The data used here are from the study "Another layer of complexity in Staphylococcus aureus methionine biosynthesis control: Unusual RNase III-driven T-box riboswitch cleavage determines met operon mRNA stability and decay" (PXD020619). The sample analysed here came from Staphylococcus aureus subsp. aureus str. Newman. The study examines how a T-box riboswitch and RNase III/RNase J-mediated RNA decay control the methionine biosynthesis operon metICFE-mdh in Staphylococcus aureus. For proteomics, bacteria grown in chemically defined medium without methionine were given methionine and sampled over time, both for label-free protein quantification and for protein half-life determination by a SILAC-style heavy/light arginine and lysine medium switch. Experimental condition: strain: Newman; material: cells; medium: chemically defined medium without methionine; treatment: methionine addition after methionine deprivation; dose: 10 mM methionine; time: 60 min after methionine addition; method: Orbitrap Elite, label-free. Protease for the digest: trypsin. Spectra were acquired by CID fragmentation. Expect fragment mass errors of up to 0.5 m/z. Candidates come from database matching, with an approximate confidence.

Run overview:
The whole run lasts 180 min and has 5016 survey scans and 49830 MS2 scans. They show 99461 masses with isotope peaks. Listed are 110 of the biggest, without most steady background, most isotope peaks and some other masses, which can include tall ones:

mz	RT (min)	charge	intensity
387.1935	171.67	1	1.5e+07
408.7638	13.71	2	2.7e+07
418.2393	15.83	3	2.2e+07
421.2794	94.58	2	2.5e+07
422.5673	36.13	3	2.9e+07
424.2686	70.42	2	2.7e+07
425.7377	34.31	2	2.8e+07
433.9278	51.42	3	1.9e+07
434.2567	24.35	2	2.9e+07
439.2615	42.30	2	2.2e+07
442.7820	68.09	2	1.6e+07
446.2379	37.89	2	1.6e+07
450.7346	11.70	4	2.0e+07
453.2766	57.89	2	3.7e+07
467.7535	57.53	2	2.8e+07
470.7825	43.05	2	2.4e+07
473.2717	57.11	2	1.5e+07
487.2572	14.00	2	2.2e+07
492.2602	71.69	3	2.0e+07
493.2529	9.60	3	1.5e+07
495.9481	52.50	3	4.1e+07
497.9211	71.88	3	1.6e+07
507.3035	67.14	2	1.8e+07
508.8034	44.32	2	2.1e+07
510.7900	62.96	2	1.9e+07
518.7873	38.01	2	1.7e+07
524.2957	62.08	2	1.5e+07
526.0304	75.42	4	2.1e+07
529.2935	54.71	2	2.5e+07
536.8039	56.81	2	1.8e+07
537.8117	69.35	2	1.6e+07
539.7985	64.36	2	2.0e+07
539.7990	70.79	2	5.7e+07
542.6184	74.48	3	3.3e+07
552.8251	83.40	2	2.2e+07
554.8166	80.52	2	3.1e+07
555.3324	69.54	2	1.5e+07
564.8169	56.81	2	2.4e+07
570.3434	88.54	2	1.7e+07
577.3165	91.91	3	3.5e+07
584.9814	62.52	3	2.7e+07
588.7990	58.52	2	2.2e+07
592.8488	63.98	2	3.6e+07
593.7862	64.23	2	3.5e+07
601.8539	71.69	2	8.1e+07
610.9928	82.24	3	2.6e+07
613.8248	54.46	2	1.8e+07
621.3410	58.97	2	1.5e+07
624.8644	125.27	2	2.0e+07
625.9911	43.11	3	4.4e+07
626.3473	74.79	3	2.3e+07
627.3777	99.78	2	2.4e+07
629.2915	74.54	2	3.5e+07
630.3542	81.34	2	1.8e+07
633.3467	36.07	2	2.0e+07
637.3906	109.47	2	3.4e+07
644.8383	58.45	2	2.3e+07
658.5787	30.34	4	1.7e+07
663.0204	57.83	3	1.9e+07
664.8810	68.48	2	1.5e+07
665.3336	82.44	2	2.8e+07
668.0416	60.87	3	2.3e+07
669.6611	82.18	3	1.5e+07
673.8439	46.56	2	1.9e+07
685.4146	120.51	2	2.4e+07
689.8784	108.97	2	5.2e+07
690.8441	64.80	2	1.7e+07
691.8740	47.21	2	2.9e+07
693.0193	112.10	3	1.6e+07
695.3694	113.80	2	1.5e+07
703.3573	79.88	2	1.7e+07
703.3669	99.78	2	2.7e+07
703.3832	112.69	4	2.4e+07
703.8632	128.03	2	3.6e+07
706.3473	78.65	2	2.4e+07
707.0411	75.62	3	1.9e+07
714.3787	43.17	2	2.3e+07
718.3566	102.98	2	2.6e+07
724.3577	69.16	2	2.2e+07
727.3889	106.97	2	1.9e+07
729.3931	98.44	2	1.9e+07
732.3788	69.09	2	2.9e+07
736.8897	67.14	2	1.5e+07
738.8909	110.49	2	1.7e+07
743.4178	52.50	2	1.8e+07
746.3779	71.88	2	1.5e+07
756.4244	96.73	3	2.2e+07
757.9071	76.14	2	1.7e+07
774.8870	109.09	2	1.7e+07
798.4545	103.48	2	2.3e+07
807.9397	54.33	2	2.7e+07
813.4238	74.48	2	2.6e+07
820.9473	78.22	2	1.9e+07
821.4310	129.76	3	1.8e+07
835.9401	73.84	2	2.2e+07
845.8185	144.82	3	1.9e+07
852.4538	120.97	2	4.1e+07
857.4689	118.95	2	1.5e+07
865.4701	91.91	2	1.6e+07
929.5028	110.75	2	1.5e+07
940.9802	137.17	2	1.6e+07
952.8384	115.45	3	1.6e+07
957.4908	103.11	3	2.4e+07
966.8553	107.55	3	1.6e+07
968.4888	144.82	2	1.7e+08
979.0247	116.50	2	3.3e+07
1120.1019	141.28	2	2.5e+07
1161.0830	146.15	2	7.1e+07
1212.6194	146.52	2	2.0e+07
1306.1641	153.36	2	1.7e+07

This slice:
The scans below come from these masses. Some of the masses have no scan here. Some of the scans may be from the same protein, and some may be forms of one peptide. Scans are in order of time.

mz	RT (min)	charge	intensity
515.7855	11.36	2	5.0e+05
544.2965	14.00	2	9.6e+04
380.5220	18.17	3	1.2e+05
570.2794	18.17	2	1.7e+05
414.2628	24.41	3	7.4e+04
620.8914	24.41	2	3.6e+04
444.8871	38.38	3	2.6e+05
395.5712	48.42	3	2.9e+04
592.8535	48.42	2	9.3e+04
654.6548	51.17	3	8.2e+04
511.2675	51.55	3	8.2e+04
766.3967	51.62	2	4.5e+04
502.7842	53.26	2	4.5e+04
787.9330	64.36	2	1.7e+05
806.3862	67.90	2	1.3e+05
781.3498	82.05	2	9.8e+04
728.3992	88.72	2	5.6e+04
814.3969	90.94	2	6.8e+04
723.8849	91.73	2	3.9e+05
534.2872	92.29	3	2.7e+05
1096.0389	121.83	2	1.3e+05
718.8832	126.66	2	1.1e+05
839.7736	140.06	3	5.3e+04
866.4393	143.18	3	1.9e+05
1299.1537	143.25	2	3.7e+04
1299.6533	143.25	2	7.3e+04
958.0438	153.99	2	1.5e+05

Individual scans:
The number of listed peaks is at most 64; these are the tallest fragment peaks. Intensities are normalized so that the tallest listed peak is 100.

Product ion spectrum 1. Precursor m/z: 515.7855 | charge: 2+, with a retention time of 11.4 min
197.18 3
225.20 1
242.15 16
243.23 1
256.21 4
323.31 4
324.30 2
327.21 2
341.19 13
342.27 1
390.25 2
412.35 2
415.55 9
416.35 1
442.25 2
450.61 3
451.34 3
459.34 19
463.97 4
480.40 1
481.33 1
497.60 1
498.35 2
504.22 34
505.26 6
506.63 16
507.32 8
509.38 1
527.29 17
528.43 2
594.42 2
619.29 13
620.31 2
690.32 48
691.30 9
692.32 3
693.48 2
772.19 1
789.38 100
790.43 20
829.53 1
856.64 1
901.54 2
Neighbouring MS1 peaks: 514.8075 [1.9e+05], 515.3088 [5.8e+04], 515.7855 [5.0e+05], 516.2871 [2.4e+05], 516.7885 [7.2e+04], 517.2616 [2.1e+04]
Putative IDs:
- LKVADNSGAR (confidence 0.99)
Ions assigned: b2+ at 242.15 | b3-H2O+ at 323.31 | b3+ at 341.19 | y4+ at 390.25 | b4+ at 412.35 | y9++ at 459.34 | y5+ at 504.22 | y5+ isotope at 505.26 | p-H2O++ at 506.63 | b5+ at 527.29 | b5+ isotope at 528.43 | y6+ at 619.29 | y6+ isotope at 620.31 | y7+ at 690.32 | y7+ isotope at 691.30 | y8+ at 789.38 | y8+ isotope at 790.43

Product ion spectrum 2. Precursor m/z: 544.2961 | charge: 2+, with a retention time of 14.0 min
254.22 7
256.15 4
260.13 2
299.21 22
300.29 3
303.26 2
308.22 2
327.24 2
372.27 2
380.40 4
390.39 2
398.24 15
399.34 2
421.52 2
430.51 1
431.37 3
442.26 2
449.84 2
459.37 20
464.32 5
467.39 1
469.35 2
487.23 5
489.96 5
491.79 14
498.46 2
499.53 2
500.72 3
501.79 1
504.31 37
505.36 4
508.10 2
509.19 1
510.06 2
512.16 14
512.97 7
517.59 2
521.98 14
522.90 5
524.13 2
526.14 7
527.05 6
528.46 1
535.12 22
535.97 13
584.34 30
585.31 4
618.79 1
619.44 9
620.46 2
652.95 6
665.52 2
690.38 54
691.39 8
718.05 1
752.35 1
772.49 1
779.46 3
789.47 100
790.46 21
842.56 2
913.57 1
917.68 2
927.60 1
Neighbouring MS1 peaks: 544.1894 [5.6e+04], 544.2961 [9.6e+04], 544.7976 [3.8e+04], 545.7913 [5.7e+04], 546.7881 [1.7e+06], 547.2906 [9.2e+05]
Compared with scan 1, this peptide measures about 57.02 Da heavier. Shared peaks include that scan's y5+, y6+, y7+, y8+ and y9++. Moved by the same mass: that scan's b2+ to 299.21, b3+ to 398.24, b4+ to 469.35, b5+ to 584.34.
Putative IDs:
- [+57.0215]-LKVADNSGAR (confidence 0.80)
Ions assigned: b2+ at 299.21 | y4-H2O+ at 372.27 | b3-H2O+ at 380.40 | b3+ at 398.24 | b3+ isotope at 399.34 | y9++ at 459.37 | b4+ at 469.35 | y5-NH3+ at 487.23 | y5+ at 504.31 | y5+ isotope at 505.36 | p-H2O++ at 535.12 | b5+ at 584.34 | b5+ isotope at 585.31 | y6+ at 619.44 | y6+ isotope at 620.46 | y7+ at 690.38 | y7+ isotope at 691.39 | y8+ at 789.47 | y8+ isotope at 790.46 | b8+ at 842.56 | y9+ at 917.68

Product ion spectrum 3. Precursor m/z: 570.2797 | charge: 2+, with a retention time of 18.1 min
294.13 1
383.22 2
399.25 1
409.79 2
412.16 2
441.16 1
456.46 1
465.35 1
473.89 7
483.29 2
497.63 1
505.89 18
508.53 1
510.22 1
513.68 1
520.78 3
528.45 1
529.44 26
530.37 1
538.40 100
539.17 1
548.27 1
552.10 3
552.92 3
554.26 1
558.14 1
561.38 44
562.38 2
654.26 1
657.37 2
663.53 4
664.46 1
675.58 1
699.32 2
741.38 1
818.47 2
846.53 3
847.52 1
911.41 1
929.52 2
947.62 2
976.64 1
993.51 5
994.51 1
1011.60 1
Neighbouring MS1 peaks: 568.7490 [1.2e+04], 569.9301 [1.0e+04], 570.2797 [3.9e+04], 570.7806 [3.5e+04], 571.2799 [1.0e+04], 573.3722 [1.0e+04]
Putative IDs:
- ELREGNFM[+15.9949]K (confidence 0.98)
Ions assigned: y8++ at 505.89 | p-H2O++ at 561.38 | b6+ at 699.32 | b7+ at 846.53 | b7+ isotope at 847.52

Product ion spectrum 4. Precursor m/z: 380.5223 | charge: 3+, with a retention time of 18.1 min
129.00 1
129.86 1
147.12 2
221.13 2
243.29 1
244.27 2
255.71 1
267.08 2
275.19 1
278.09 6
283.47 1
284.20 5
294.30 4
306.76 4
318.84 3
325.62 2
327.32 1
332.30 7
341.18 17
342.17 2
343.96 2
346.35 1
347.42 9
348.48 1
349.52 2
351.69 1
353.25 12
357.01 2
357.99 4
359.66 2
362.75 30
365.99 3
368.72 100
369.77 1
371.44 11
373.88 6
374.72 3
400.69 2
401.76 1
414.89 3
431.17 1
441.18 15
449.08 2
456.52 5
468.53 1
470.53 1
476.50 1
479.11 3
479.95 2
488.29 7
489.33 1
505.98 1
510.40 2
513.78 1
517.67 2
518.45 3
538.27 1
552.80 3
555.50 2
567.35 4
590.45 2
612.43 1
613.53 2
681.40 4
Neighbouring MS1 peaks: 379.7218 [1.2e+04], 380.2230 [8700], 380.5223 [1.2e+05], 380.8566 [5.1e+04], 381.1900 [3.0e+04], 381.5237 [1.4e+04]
Putative IDs:
- ELREGNFM[+15.9949]K (confidence 0.99)
Ions assigned: y1+ at 147.12 | y4++ at 278.09 | y5++ at 306.76 | b6-H2O++ at 341.18 | y6++ at 371.44 | y3+ at 441.18

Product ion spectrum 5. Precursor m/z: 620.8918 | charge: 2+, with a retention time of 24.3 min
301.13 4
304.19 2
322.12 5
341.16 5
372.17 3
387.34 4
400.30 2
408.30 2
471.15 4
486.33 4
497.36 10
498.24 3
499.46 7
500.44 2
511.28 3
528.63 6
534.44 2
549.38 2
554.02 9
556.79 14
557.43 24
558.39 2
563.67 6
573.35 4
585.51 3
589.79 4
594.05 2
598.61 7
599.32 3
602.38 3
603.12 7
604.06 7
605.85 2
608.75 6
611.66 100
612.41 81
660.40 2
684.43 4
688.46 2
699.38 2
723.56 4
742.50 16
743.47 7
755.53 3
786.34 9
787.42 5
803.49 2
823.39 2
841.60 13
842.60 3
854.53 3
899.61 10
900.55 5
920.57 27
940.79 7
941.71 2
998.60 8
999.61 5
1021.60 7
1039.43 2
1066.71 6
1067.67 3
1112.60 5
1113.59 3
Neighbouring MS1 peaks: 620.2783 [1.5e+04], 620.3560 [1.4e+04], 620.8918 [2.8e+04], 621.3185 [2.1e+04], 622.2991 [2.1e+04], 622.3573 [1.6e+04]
Putative IDs:
- KGDVVK[+57.0215]AVIVR (confidence 0.90)
Ions assigned: b3+ at 301.13 | y3+ at 387.34 | b4+ at 400.30 | y4+ at 486.33 | b5+ at 499.46 | b5+ isotope at 500.44 | y10++ at 556.79 | y5+ at 557.43 | y5+ isotope at 558.39 | p-H2O++ at 611.66 | b6+ at 684.43 | y6+ at 742.50 | y6+ isotope at 743.47 | b7+ at 755.53 | y7+ at 841.60 | y7+ isotope at 842.60 | b8+ at 854.53 | b10+ at 1066.71 | b10+ isotope at 1067.67

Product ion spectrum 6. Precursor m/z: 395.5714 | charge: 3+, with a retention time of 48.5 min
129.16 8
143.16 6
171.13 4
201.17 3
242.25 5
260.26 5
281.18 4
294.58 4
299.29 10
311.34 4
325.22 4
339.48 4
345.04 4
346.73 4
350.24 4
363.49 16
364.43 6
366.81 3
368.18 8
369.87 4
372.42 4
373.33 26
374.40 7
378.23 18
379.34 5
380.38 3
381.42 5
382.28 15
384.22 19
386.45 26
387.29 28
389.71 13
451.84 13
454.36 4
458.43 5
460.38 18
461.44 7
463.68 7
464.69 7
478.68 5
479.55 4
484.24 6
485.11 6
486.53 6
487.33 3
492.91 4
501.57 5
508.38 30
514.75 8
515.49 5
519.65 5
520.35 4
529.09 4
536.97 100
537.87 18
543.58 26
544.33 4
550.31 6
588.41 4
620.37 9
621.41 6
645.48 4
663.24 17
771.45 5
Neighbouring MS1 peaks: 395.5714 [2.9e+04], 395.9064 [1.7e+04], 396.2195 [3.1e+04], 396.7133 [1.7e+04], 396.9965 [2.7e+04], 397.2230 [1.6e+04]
Putative IDs:
- TRPELQSILK (confidence 0.99)
Ions assigned: y1-H2O+ at 129.16 | y2+ at 260.26 | b5++ at 299.29 | b6++ at 363.49 | y3+ at 373.33 | y3+ isotope at 374.40 | p-H2O+++ at 389.71 | y4+ at 460.38 | y4+ isotope at 461.44 | b4+ at 484.24 | y5+ at 588.41

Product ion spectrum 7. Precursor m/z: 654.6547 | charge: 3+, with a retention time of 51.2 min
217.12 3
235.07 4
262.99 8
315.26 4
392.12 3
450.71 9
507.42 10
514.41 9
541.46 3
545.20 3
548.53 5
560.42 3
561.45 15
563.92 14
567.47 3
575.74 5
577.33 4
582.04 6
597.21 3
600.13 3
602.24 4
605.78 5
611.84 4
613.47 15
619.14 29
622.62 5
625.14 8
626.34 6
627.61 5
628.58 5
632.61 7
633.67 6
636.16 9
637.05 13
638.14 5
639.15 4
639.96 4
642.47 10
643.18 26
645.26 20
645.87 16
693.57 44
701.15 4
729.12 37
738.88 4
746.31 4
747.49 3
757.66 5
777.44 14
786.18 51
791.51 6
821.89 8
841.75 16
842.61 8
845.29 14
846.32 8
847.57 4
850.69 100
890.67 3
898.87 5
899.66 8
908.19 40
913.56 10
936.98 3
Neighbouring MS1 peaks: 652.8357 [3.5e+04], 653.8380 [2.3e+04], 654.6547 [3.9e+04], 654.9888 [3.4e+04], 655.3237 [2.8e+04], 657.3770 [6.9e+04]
Putative IDs:
- FDENAC[+57.0215]VIIRDDK[+57.0215]GPR (confidence 0.65)
Ions assigned: a2+ at 235.07 | b2+ at 262.99 | b3+ at 392.12 | y7++ at 450.71 | y8++ at 507.42 | y4+ at 514.41 | y9++ at 563.92 | b5+ at 577.33 | y10++ at 613.47 | y11++ at 693.57 | y12++ at 729.12 | y13++ at 786.18 | y14++ at 850.69 | y15++ at 908.19

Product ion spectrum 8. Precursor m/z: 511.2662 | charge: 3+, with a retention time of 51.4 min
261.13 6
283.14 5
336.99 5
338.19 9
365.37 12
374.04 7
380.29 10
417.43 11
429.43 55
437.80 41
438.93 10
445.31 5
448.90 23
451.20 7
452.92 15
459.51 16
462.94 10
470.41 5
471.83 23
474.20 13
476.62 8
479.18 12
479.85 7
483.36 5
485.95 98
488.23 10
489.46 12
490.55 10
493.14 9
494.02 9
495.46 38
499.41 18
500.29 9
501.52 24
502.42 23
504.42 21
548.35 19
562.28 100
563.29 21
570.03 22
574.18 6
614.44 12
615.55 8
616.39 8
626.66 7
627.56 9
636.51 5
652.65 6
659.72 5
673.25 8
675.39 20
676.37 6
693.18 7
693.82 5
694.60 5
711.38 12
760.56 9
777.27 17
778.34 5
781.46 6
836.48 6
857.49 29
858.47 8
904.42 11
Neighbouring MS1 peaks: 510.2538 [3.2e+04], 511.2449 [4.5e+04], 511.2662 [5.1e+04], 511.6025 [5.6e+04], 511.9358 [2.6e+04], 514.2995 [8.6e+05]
Putative IDs:
- HHIIIDQIGDENK (confidence 0.99)
Ions assigned: y2+ at 261.13 | y6++ at 338.19 | b6++ at 365.37 | b7++ at 429.43 | b4-H2O+ at 483.36 | b8++ at 485.95 | y4-NH3+ at 488.23 | y5+ at 562.28 | y5+ isotope at 563.29 | b5+ at 614.44 | b11-H2O++ at 627.56 | b11++ at 636.51 | y6+ at 675.39 | y6+ isotope at 676.37 | b7+ at 857.49 | b7+ isotope at 858.47

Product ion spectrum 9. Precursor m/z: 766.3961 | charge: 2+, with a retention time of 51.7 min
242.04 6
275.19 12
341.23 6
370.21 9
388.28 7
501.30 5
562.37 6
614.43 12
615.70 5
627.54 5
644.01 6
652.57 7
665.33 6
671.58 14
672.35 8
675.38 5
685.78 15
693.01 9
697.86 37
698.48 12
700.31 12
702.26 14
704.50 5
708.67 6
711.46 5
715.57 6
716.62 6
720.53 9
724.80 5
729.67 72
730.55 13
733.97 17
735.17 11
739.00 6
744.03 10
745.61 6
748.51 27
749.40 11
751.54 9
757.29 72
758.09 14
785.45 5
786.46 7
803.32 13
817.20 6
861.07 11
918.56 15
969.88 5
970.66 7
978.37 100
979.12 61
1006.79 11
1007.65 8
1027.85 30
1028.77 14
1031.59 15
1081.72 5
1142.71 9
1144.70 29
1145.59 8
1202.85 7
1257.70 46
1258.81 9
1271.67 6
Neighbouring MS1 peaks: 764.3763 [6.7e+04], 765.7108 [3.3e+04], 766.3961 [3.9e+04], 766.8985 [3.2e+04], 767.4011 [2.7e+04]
Same neutral mass as scan 8, at another charge and at about the same time. The peaks in common include that scan's b5+, y5+ and y6+.
Putative IDs:
- HHIIIDQIGDENK (confidence 0.99)
Ions assigned: b2+ at 275.19 | b3-H2O+ at 370.21 | b3+ at 388.28 | b4+ at 501.30 | y5+ at 562.37 | b5+ at 614.43 | y6+ at 675.38 | y12++ at 697.86 | b6-H2O+ at 711.46 | b6+ at 729.67 | b6+ isotope at 730.55 | p-H2O++ at 757.29 | y7-H2O+ at 785.45 | y7-NH3+ at 786.46 | y7+ at 803.32 | y8+ at 918.56 | b8+ at 970.66 | y9+ at 1031.59 | b10+ at 1142.71 | y10+ at 1144.70 | y10+ isotope at 1145.59 | y11+ at 1257.70 | y11+ isotope at 1258.81 | b11+ at 1271.67

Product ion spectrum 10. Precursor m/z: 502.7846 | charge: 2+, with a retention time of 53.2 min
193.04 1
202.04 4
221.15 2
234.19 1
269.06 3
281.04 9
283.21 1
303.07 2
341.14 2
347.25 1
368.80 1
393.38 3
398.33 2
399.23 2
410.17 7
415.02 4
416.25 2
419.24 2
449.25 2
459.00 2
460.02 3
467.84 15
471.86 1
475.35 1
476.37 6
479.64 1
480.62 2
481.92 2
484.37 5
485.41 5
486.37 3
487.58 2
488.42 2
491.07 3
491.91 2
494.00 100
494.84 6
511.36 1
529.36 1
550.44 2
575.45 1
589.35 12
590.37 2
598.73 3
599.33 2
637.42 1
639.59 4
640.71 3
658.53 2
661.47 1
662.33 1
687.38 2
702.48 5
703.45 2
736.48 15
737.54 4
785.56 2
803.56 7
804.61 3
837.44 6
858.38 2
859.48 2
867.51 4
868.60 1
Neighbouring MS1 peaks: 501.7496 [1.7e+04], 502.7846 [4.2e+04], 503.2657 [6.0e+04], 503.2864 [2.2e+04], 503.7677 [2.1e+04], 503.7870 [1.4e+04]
Putative IDs:
- SNTLIELSK (confidence 0.99)
Ions assigned: b2+ at 202.04 | b3+ at 303.07 | b4+ at 416.25 | y4+ at 476.37 | p-H2O++ at 494.00 | y5+ at 589.35 | y5+ isotope at 590.37 | y6+ at 702.48 | y6+ isotope at 703.45 | y7+ at 803.56 | y7+ isotope at 804.61

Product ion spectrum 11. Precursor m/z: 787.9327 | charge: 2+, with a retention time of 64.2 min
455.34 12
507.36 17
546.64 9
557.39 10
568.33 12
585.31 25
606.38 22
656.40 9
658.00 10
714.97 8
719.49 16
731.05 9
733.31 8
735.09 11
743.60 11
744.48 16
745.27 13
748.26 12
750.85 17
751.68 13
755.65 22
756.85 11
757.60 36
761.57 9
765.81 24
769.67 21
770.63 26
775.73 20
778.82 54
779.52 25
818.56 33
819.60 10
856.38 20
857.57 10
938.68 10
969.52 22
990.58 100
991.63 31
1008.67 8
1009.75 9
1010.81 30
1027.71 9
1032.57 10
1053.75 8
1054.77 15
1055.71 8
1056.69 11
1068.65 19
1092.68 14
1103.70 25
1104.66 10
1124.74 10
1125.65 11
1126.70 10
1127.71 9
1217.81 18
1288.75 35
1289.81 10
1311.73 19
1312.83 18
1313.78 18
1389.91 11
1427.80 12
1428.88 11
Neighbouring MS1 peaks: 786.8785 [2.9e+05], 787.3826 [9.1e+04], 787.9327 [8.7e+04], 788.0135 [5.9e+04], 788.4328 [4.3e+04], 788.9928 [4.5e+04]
Putative IDs:
- [+57.0215]-KTANIGDVIVC[+57.0215]TVK (confidence 0.60)
- K[+57.0215]TANIGDVIVC[+57.0215]TVK (confidence 0.25)
The site of the modification is ambiguous.
Ions assigned (top candidate): b4-NH3+ at 455.34 | y4+ at 507.36 | a5+ at 557.39 | b5-NH3+ at 568.33 | b5+ at 585.31 | y5+ at 606.38 | y6+ at 719.49 | b7+ at 757.60 | p-H2O++ at 778.82 | y7+ at 818.56 | y7+ isotope at 819.60 | b9+ at 969.52 | y9+ at 990.58 | y9+ isotope at 991.63 | b10+ at 1068.65 | y10+ at 1103.70 | y10+ isotope at 1104.66 | y11+ at 1217.81 | y12+ at 1288.75 | y12+ isotope at 1289.81 | b12-H2O+ at 1311.73 | b12-H2O+ isotope at 1312.83 | y13+ at 1389.91

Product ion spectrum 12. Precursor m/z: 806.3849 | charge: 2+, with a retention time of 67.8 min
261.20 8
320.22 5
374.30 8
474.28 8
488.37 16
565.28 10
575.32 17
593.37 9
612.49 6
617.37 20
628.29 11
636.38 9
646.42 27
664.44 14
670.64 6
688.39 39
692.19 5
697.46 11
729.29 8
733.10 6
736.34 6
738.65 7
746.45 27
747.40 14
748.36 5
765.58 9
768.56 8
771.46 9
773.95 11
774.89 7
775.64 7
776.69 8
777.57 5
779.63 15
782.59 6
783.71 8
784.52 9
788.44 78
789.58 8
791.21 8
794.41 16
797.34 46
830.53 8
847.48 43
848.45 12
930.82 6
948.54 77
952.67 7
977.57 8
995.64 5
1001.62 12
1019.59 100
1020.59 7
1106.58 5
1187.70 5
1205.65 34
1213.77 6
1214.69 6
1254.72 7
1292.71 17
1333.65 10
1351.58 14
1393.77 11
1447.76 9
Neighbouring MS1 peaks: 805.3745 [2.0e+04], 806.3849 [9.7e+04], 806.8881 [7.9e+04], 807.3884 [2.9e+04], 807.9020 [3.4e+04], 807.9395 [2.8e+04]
Putative IDs:
- FATSWATTEENLNK (confidence 0.99)
Ions assigned: y2+ at 261.20 | b3+ at 320.22 | y3+ at 374.30 | y4+ at 488.37 | a5+ at 565.28 | b5-H2O+ at 575.32 | b5+ at 593.37 | y5+ at 617.37 | a6+ at 636.38 | b6-H2O+ at 646.42 | b6+ at 664.44 | y12-H2O++ at 688.39 | y12++ at 697.46 | y13++ at 733.10 | y6+ at 746.45 | b7+ at 765.58 | p-H2O++ at 797.34 | y7-NH3+ at 830.53 | y7+ at 847.48 | y8+ at 948.54 | b9-H2O+ at 977.57 | b9+ at 995.64 | y9-H2O+ at 1001.62 | y9+ at 1019.59 | y9+ isotope at 1020.59 | b10-H2O+ at 1106.58 | y10-H2O+ at 1187.70 | y10+ at 1205.65 | y11+ at 1292.71 | b12-H2O+ at 1333.65 | b12+ at 1351.58 | y12+ at 1393.77 | b13-H2O+ or y13-NH3+ at 1447.76

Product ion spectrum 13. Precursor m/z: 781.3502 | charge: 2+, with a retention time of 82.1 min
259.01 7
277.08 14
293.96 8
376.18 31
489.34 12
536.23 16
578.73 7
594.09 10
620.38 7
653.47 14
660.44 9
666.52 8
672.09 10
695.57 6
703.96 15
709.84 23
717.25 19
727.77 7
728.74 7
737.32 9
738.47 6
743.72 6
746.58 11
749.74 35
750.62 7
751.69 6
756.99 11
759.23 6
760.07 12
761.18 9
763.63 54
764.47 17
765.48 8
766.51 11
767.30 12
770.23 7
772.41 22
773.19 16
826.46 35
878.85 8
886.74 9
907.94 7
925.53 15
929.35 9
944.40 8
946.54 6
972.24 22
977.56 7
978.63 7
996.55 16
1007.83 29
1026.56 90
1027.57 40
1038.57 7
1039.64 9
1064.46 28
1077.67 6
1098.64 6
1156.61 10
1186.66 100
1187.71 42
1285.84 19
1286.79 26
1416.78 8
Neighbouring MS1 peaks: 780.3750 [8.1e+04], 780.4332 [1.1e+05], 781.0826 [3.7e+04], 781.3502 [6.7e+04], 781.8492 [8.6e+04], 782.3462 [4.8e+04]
Putative IDs:
- M[+15.9949]EVC[+57.0215]PYLEETFK (confidence 0.99)
Ions assigned: b2-H2O+ at 259.01 | b2+ at 277.08 | b3+ at 376.18 | b4+ at 536.23 | y9++ at 594.09 | y5+ at 653.47 | y6+ at 766.51 | p-H2O++ at 772.41 | y7+ at 929.35 | y8+ at 1026.56 | y8+ isotope at 1027.57 | b8+ at 1038.57 | y9+ at 1186.66 | y9+ isotope at 1187.71 | y10+ at 1285.84

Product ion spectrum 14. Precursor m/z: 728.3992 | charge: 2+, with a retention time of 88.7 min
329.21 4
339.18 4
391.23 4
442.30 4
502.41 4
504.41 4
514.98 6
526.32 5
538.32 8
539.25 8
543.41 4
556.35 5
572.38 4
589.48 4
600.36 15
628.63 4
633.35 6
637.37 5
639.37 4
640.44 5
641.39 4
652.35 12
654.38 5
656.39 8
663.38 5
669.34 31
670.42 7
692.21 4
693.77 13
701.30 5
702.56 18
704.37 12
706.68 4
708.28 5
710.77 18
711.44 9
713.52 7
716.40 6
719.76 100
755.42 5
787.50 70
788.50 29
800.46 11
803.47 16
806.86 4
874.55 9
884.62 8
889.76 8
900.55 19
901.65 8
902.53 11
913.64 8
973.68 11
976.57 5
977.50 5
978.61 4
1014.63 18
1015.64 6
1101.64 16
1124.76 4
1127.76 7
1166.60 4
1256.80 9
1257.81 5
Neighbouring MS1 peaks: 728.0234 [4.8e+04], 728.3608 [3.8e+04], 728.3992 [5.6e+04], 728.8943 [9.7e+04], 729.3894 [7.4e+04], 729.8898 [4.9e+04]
Putative IDs:
- AQELNLPTSLVDR (confidence 0.90)
Ions assigned: b3+ at 329.21 | b4+ at 442.30 | y4+ at 502.41 | b5-H2O+ at 538.32 | b5+ at 556.35 | y5-NH3+ at 572.38 | y5+ at 589.48 | b6-NH3+ at 652.35 | b6+ at 669.34 | b6+ isotope at 670.42 | p-H2O++ at 719.76 | y7+ at 787.50 | y7+ isotope at 788.50 | y8+ at 900.55 | y8+ isotope at 901.65 | y9+ at 1014.63 | y9+ isotope at 1015.64 | y10+ at 1127.76 | b11+ at 1166.60 | y11+ at 1256.80 | y11+ isotope at 1257.81

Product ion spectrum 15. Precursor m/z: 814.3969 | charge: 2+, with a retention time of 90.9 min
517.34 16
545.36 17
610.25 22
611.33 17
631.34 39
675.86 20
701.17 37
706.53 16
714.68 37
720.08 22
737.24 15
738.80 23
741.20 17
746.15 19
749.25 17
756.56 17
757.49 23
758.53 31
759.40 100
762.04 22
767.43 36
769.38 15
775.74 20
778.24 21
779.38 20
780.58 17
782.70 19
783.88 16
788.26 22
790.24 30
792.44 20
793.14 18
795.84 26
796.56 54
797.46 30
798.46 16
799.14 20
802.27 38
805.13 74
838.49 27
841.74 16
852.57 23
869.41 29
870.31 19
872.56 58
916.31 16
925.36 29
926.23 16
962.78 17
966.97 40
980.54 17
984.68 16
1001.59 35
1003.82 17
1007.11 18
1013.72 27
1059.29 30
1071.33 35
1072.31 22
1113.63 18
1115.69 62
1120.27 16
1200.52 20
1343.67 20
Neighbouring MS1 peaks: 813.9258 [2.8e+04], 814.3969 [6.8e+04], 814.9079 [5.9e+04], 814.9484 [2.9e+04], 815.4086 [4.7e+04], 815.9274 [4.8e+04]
Putative IDs:
- GNIDLNEIQNDLNR (confidence 0.90)
Ions assigned: y4+ at 517.34 | b6-NH3+ at 610.25 | y5+ at 631.34 | y6+ at 759.40 | p-H2O++ at 805.13 | b8+ at 869.41 | b8+ isotope at 870.31 | y7+ at 872.56 | b9-NH3+ at 980.54 | y8+ at 1001.59 | y9+ at 1115.69 | y11+ at 1343.67

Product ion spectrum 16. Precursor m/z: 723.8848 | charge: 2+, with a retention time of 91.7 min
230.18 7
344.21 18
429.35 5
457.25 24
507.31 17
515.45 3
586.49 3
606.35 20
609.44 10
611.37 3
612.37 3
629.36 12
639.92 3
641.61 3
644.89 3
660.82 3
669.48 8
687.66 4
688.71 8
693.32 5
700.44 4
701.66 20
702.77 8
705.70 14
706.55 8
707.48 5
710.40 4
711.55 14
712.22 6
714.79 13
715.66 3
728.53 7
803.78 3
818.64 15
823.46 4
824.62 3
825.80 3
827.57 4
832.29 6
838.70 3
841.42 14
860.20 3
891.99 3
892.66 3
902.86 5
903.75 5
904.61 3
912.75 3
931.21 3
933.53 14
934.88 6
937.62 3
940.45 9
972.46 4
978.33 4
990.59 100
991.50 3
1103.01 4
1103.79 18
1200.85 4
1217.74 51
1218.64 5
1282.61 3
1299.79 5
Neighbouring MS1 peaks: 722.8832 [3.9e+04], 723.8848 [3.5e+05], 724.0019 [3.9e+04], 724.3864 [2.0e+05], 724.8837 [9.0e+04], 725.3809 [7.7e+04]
Putative IDs:
- [+57.0215]-TANIGDVIVC[+57.0215]TVK (confidence 0.80)
Ions assigned: b2+ at 230.18 | b3+ at 344.21 | a4+ at 429.35 | b4+ at 457.25 | y4+ at 507.31 | y5+ at 606.35 | y11++ at 609.44 | b6-H2O+ at 611.37 | b6+ at 629.36 | y12++ at 644.89 | a7+ at 700.44 | b7-H2O+ at 710.40 | p-H2O++ at 714.79 | b7+ at 728.53 | y7+ at 818.64 | b8-H2O+ at 823.46 | b8+ at 841.42 | y8+ at 933.53 | b9+ at 940.45 | y9+ at 990.59 | y9+ isotope at 991.50 | y10+ at 1103.79 | y11+ at 1217.74 | y11+ isotope at 1218.64 | b12-H2O+ at 1282.61

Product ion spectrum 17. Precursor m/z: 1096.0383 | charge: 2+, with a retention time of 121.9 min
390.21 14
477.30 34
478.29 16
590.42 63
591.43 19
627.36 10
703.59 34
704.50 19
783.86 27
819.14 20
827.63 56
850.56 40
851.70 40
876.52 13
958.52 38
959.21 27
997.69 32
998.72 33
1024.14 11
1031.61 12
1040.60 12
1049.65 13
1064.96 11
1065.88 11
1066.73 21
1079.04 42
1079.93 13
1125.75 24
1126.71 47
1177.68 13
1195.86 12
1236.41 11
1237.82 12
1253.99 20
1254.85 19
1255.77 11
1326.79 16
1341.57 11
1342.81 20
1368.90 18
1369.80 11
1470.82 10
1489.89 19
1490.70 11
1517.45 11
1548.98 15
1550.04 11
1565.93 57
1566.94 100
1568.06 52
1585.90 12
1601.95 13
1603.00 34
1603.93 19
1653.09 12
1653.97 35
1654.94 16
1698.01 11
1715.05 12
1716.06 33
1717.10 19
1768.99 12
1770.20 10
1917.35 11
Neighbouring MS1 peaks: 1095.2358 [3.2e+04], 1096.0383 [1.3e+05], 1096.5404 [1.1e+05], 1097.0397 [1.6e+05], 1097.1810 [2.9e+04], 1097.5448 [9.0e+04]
Putative IDs:
- LYFDSPTNQQFFILSNEK (confidence 0.99)
Ions assigned: y3+ at 390.21 | y4+ at 477.30 | y5+ at 590.42 | y5+ isotope at 591.43 | y6+ at 703.59 | y6+ isotope at 704.50 | y13++ at 783.86 | y7+ at 850.56 | y8+ at 997.69 | b9-NH3+ at 1049.65 | b9+ at 1066.73 | y9+ at 1125.75 | b10-NH3+ at 1177.68 | b12-H2O+ at 1470.82 | y13-NH3+ at 1548.98 | y13-NH3+ isotope at 1550.04 | y13+ at 1565.93 | b13+ at 1601.95 | y14+ at 1653.09 | b14-NH3+ at 1698.01 | b14+ at 1715.05

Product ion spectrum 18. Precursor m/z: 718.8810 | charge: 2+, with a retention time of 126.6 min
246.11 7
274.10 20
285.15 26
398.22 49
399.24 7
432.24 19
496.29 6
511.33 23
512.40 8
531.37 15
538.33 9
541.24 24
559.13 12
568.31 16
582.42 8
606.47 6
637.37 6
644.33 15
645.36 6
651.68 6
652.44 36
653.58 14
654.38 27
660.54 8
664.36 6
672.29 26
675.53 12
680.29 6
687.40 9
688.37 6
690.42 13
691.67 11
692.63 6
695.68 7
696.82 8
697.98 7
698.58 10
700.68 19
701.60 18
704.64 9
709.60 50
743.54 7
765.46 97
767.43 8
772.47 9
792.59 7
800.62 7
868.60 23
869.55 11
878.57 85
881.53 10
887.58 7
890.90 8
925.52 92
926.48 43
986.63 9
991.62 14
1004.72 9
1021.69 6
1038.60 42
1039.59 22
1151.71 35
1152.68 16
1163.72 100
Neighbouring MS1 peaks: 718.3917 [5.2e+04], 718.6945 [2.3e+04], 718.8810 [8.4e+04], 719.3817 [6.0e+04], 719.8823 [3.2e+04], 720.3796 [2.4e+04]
Putative IDs:
- SWN[+0.9840]GLIINYLSR (confidence 0.98)
Ions assigned: a2+ at 246.11 | b2+ at 274.10 | y8++ at 496.29 | a5+ at 531.37 | y4+ at 538.33 | b5-H2O+ at 541.24 | y10++ at 582.42 | a6+ at 644.33 | y5+ at 652.44 | y5+ isotope at 653.58 | b6-H2O+ at 654.38 | b6+ at 672.29 | y11++ at 675.53 | p-H2O++ at 709.60 | y6+ at 765.46 | b7-H2O+ at 767.43 | y7+ at 878.57 | b8-H2O+ at 881.53 | y8+ at 991.62 | y10+ at 1163.72

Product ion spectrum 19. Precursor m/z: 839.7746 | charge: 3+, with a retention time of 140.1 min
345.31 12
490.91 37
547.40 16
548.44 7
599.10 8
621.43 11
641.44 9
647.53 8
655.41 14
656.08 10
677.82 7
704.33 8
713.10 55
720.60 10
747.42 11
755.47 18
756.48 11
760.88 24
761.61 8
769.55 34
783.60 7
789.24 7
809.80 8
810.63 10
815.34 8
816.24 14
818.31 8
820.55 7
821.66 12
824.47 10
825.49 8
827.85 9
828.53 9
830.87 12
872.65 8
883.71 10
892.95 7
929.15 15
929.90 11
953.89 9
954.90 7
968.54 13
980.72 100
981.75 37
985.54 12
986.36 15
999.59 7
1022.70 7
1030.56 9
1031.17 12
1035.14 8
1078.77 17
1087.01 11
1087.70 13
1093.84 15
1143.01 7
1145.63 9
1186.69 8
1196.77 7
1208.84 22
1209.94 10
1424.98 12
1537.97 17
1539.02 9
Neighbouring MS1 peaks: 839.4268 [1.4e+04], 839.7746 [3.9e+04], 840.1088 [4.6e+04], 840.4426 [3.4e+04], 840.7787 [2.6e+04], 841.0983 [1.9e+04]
Putative IDs:
- IDDNFHIINNLDLPYVYIPTK (confidence 0.99)
Ions assigned: y3+ at 345.31 | y8++ at 490.91 | y9++ at 547.40 | b10++ at 599.10 | y5+ at 621.43 | b11++ at 655.41 | b12++ at 713.10 | y6+ at 720.60 | b13++ at 769.55 | b14++ at 818.31 | y7+ at 883.71 | b8+ at 968.54 | y8+ at 980.72 | y8+ isotope at 981.75 | b17++ or y17++ at 1030.56 | y9+ at 1093.84 | b10+ at 1196.77 | y10+ at 1208.84 | y10+ isotope at 1209.94 | b12+ at 1424.98 | b13+ at 1537.97 | b13+ isotope at 1539.02

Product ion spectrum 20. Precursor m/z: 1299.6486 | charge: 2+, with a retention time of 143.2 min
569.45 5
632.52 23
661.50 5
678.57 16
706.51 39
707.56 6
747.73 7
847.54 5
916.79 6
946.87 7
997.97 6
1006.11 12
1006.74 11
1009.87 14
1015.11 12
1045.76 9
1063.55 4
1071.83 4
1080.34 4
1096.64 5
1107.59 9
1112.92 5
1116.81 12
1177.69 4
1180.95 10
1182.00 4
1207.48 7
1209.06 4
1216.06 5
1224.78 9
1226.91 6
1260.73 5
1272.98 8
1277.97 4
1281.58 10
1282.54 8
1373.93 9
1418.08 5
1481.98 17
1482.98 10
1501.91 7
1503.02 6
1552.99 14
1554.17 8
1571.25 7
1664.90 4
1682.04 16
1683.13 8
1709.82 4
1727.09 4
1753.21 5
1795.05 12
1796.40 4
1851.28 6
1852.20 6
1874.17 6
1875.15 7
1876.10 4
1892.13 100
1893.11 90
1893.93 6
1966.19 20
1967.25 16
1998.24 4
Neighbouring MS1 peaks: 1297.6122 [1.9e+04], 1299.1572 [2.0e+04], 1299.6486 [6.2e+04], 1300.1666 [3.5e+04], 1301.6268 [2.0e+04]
Putative IDs:
- ALAEALHPIEAWAQSYVDLTDQR at M+1 (confidence 0.85)
- ALAEALHPIEAWAQ[+0.9840]SYVDLTDQR (confidence 0.05)
The extra dalton could be deamidation or an isotope peak.
Ions assigned (top candidate): b6+ at 569.45 | y5+ at 632.52 | a7+ at 678.57 | b7+ at 706.51 | b7+ isotope at 707.56 | y6+ at 747.73 | b9+ at 916.79 | y16++ at 946.87 | y17-H2O++ at 1006.11 | y8+ at 1009.87 | y17++ at 1015.11 | b10+ at 1045.76 | y18++ at 1071.83 | y9+ at 1096.64 | b11+ at 1116.81 | y21++ at 1207.48 | y10+ at 1224.78 | b13+ at 1373.93 | y12+ at 1481.98 | y12+ isotope at 1482.98 | b14+ at 1501.91 | b14+ isotope at 1503.02 | y13+ at 1552.99 | y13+ isotope at 1554.17 | y14-NH3+ at 1664.90 | y14+ at 1682.04 | y14+ isotope at 1683.13 | y15+ at 1795.05 | b17+ at 1851.28 | b17+ isotope at 1852.20 | y16-H2O+ at 1874.17 | y16+ at 1892.13 | y16+ isotope at 1893.11 | b18+ at 1966.19 | b18+ isotope at 1967.25

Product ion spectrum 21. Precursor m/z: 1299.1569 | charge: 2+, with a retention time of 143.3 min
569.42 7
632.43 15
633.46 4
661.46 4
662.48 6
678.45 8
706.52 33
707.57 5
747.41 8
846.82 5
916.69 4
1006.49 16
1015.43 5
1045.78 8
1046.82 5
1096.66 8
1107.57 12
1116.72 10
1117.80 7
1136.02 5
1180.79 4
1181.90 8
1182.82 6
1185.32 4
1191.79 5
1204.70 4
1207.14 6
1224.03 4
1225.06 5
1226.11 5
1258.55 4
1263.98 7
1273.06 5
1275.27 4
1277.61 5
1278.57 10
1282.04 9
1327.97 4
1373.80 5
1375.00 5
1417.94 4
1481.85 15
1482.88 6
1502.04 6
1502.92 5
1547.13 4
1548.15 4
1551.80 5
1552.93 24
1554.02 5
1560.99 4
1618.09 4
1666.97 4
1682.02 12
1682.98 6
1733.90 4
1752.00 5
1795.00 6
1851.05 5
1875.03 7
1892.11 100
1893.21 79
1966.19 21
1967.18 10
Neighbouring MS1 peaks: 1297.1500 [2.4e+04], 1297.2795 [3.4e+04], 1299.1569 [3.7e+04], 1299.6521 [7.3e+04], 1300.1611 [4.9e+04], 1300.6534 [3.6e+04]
Putative IDs:
- ALAEALHPIEAWAQSYVDLTDQR (confidence 0.99)
Ions assigned: b6+ at 569.42 | y5+ at 632.43 | y5+ isotope at 633.46 | a7+ at 678.45 | b7+ at 706.52 | b7+ isotope at 707.57 | y6+ at 747.41 | b9+ at 916.69 | b10+ at 1045.78 | b10+ isotope at 1046.82 | y9+ at 1096.66 | b11+ at 1116.72 | b11+ isotope at 1117.80 | y22++ at 1263.98 | y11-H2O+ at 1277.61 | y11-NH3+ at 1278.57 | b13+ at 1373.80 | y12+ at 1481.85 | y12+ isotope at 1482.88 | b14+ at 1502.04 | b14+ isotope at 1502.92 | y13+ at 1552.93 | y13+ isotope at 1554.02 | a15+ at 1560.99 | y14+ at 1682.02 | y14+ isotope at 1682.98 | b16-H2O+ at 1733.90 | b16+ at 1752.00 | y15+ at 1795.00 | b17+ at 1851.05 | y16-NH3+ at 1875.03 | y16+ at 1892.11 | y16+ isotope at 1893.21 | b18+ at 1966.19 | b18+ isotope at 1967.18

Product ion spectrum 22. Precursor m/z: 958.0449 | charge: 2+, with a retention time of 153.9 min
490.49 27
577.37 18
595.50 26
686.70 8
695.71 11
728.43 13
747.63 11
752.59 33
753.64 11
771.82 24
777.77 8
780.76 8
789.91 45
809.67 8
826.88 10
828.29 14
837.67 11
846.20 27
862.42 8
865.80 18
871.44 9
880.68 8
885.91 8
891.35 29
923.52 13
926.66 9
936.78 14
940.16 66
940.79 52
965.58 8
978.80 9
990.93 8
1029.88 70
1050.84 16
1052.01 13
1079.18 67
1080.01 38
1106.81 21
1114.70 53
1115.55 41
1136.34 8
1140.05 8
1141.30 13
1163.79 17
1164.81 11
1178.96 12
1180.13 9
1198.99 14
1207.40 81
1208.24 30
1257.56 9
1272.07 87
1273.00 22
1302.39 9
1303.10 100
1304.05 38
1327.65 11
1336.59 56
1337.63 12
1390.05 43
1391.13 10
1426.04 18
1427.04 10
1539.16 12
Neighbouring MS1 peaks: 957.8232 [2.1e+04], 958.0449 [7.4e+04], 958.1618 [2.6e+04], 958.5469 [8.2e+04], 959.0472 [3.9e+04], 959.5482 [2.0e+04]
Putative IDs:
- [-17.0265]-QIISTSPVQIIYVLTEK (confidence 0.99)
Ions assigned: y4+ at 490.49 | b6-H2O+ at 595.50 | y12++ at 695.71 | y6+ at 752.59 | y6+ isotope at 753.64 | y14++ at 789.91 | b8+ at 809.67 | y15++ at 846.20 | y7+ at 865.80 | y8+ at 978.80 | b10+ at 1050.84 | b10+ isotope at 1052.01 | y9+ at 1106.81 | b11+ at 1163.79 | b11+ isotope at 1164.81 | y11+ at 1303.10 | y11+ isotope at 1304.05 | y12+ at 1390.05 | y12+ isotope at 1391.13 | b13+ at 1426.04 | b13+ isotope at 1427.04 | b14+ at 1539.16

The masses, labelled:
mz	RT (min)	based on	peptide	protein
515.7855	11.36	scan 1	LKVADNSGAR	rplN
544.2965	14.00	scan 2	[+57.0215]-LKVADNSGAR (uncertain)	rplN, if the peptide is right
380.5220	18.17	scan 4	ELREGNFM[+15.9949]K	rplN
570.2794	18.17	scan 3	ELREGNFM[+15.9949]K	rplN
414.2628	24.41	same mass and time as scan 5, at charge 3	KGDVVK[+57.0215]AVIVR	rplN
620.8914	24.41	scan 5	KGDVVK[+57.0215]AVIVR	rplN
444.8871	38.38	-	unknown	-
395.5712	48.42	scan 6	TRPELQSILK	SAP domain protein (A0A0H3KI24)
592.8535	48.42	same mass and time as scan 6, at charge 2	TRPELQSILK	SAP domain protein (A0A0H3KI24)
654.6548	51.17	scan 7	FDENAC[+57.0215]VIIRDDK[+57.0215]GPR (uncertain)	rplN, if the peptide is right
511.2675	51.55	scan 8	HHIIIDQIGDENK	Uncharacterized protein (A0A0H3K7A0)
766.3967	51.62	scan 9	HHIIIDQIGDENK	Uncharacterized protein (A0A0H3K7A0)
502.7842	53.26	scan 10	SNTLIELSK	SAP domain protein (A0A0H3KI24)
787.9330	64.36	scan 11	[+57.0215]-KTANIGDVIVC[+57.0215]TVK (site uncertain)	rplN
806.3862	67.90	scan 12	FATSWATTEENLNK	Low specificity L-threonine aldolase (A0A641AA27)
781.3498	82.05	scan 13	M[+15.9949]EVC[+57.0215]PYLEETFK	HTH hxlR-type domain-containing protein (A0A0H3K9R2)
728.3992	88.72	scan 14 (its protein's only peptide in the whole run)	AQELNLPTSLVDR	Uncharacterized protein (A0A0H3KAM5) (rests on one peptide)
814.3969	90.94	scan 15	GNIDLNEIQNDLNR	SAP domain protein (A0A0H3KI24)
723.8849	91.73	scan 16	[+57.0215]-TANIGDVIVC[+57.0215]TVK (uncertain)	rplN, if the peptide is right
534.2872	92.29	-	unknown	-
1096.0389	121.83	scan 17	LYFDSPTNQQFFILSNEK	Low specificity L-threonine aldolase (A0A641AA27)
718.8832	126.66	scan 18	SWN[+0.9840]GLIINYLSR	HTH hxlR-type domain-containing protein (A0A0H3K9R2)
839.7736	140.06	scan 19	IDDNFHIINNLDLPYVYIPTK	SAP domain protein (A0A0H3KI24)
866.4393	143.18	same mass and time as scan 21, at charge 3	ALAEALHPIEAWAQSYVDLTDQR	HTH hxlR-type domain-containing protein (A0A0H3K9R2)
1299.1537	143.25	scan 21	ALAEALHPIEAWAQSYVDLTDQR	HTH hxlR-type domain-containing protein (A0A0H3K9R2)
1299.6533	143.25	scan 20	ALAEALHPIEAWAQSYVDLTDQR at M+1	HTH hxlR-type domain-containing protein (A0A0H3K9R2)
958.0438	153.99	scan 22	[-17.0265]-QIISTSPVQIIYVLTEK	HTH hxlR-type domain-containing protein (A0A0H3K9R2)

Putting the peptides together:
- Scans 1, 3, 4, 5 and 11: 4 peptides of Large ribosomal subunit protein uL14 (rplN, A6QJ82). These scans cover residues 8-17, 31-44, 54-64 and 105-113 of its 122 residues. Scans 2, 7 and 16 may belong here too.
- Scans 6, 10, 15 and 19: 4 peptides of SAP domain protein (NWMN_2053, A0A0H3KI24). These scans cover residues 63-72, 89-109, 226-239 and 299-307 of its 378 residues.
- Scans 12 and 17: 2 peptides of Low specificity L-threonine aldolase (D7S40_02245, A0A641AA27). These scans cover residues 281-298 and 323-336 of its 341 residues.
- Scans 13, 18, 20, 21 and 22: 4 peptides of HTH hxlR-type domain-containing protein (NWMN_2027, A0A0H3K9R2). These scans cover residues 2-13, 18-29, 68-84 and 87-109 of its 112 residues.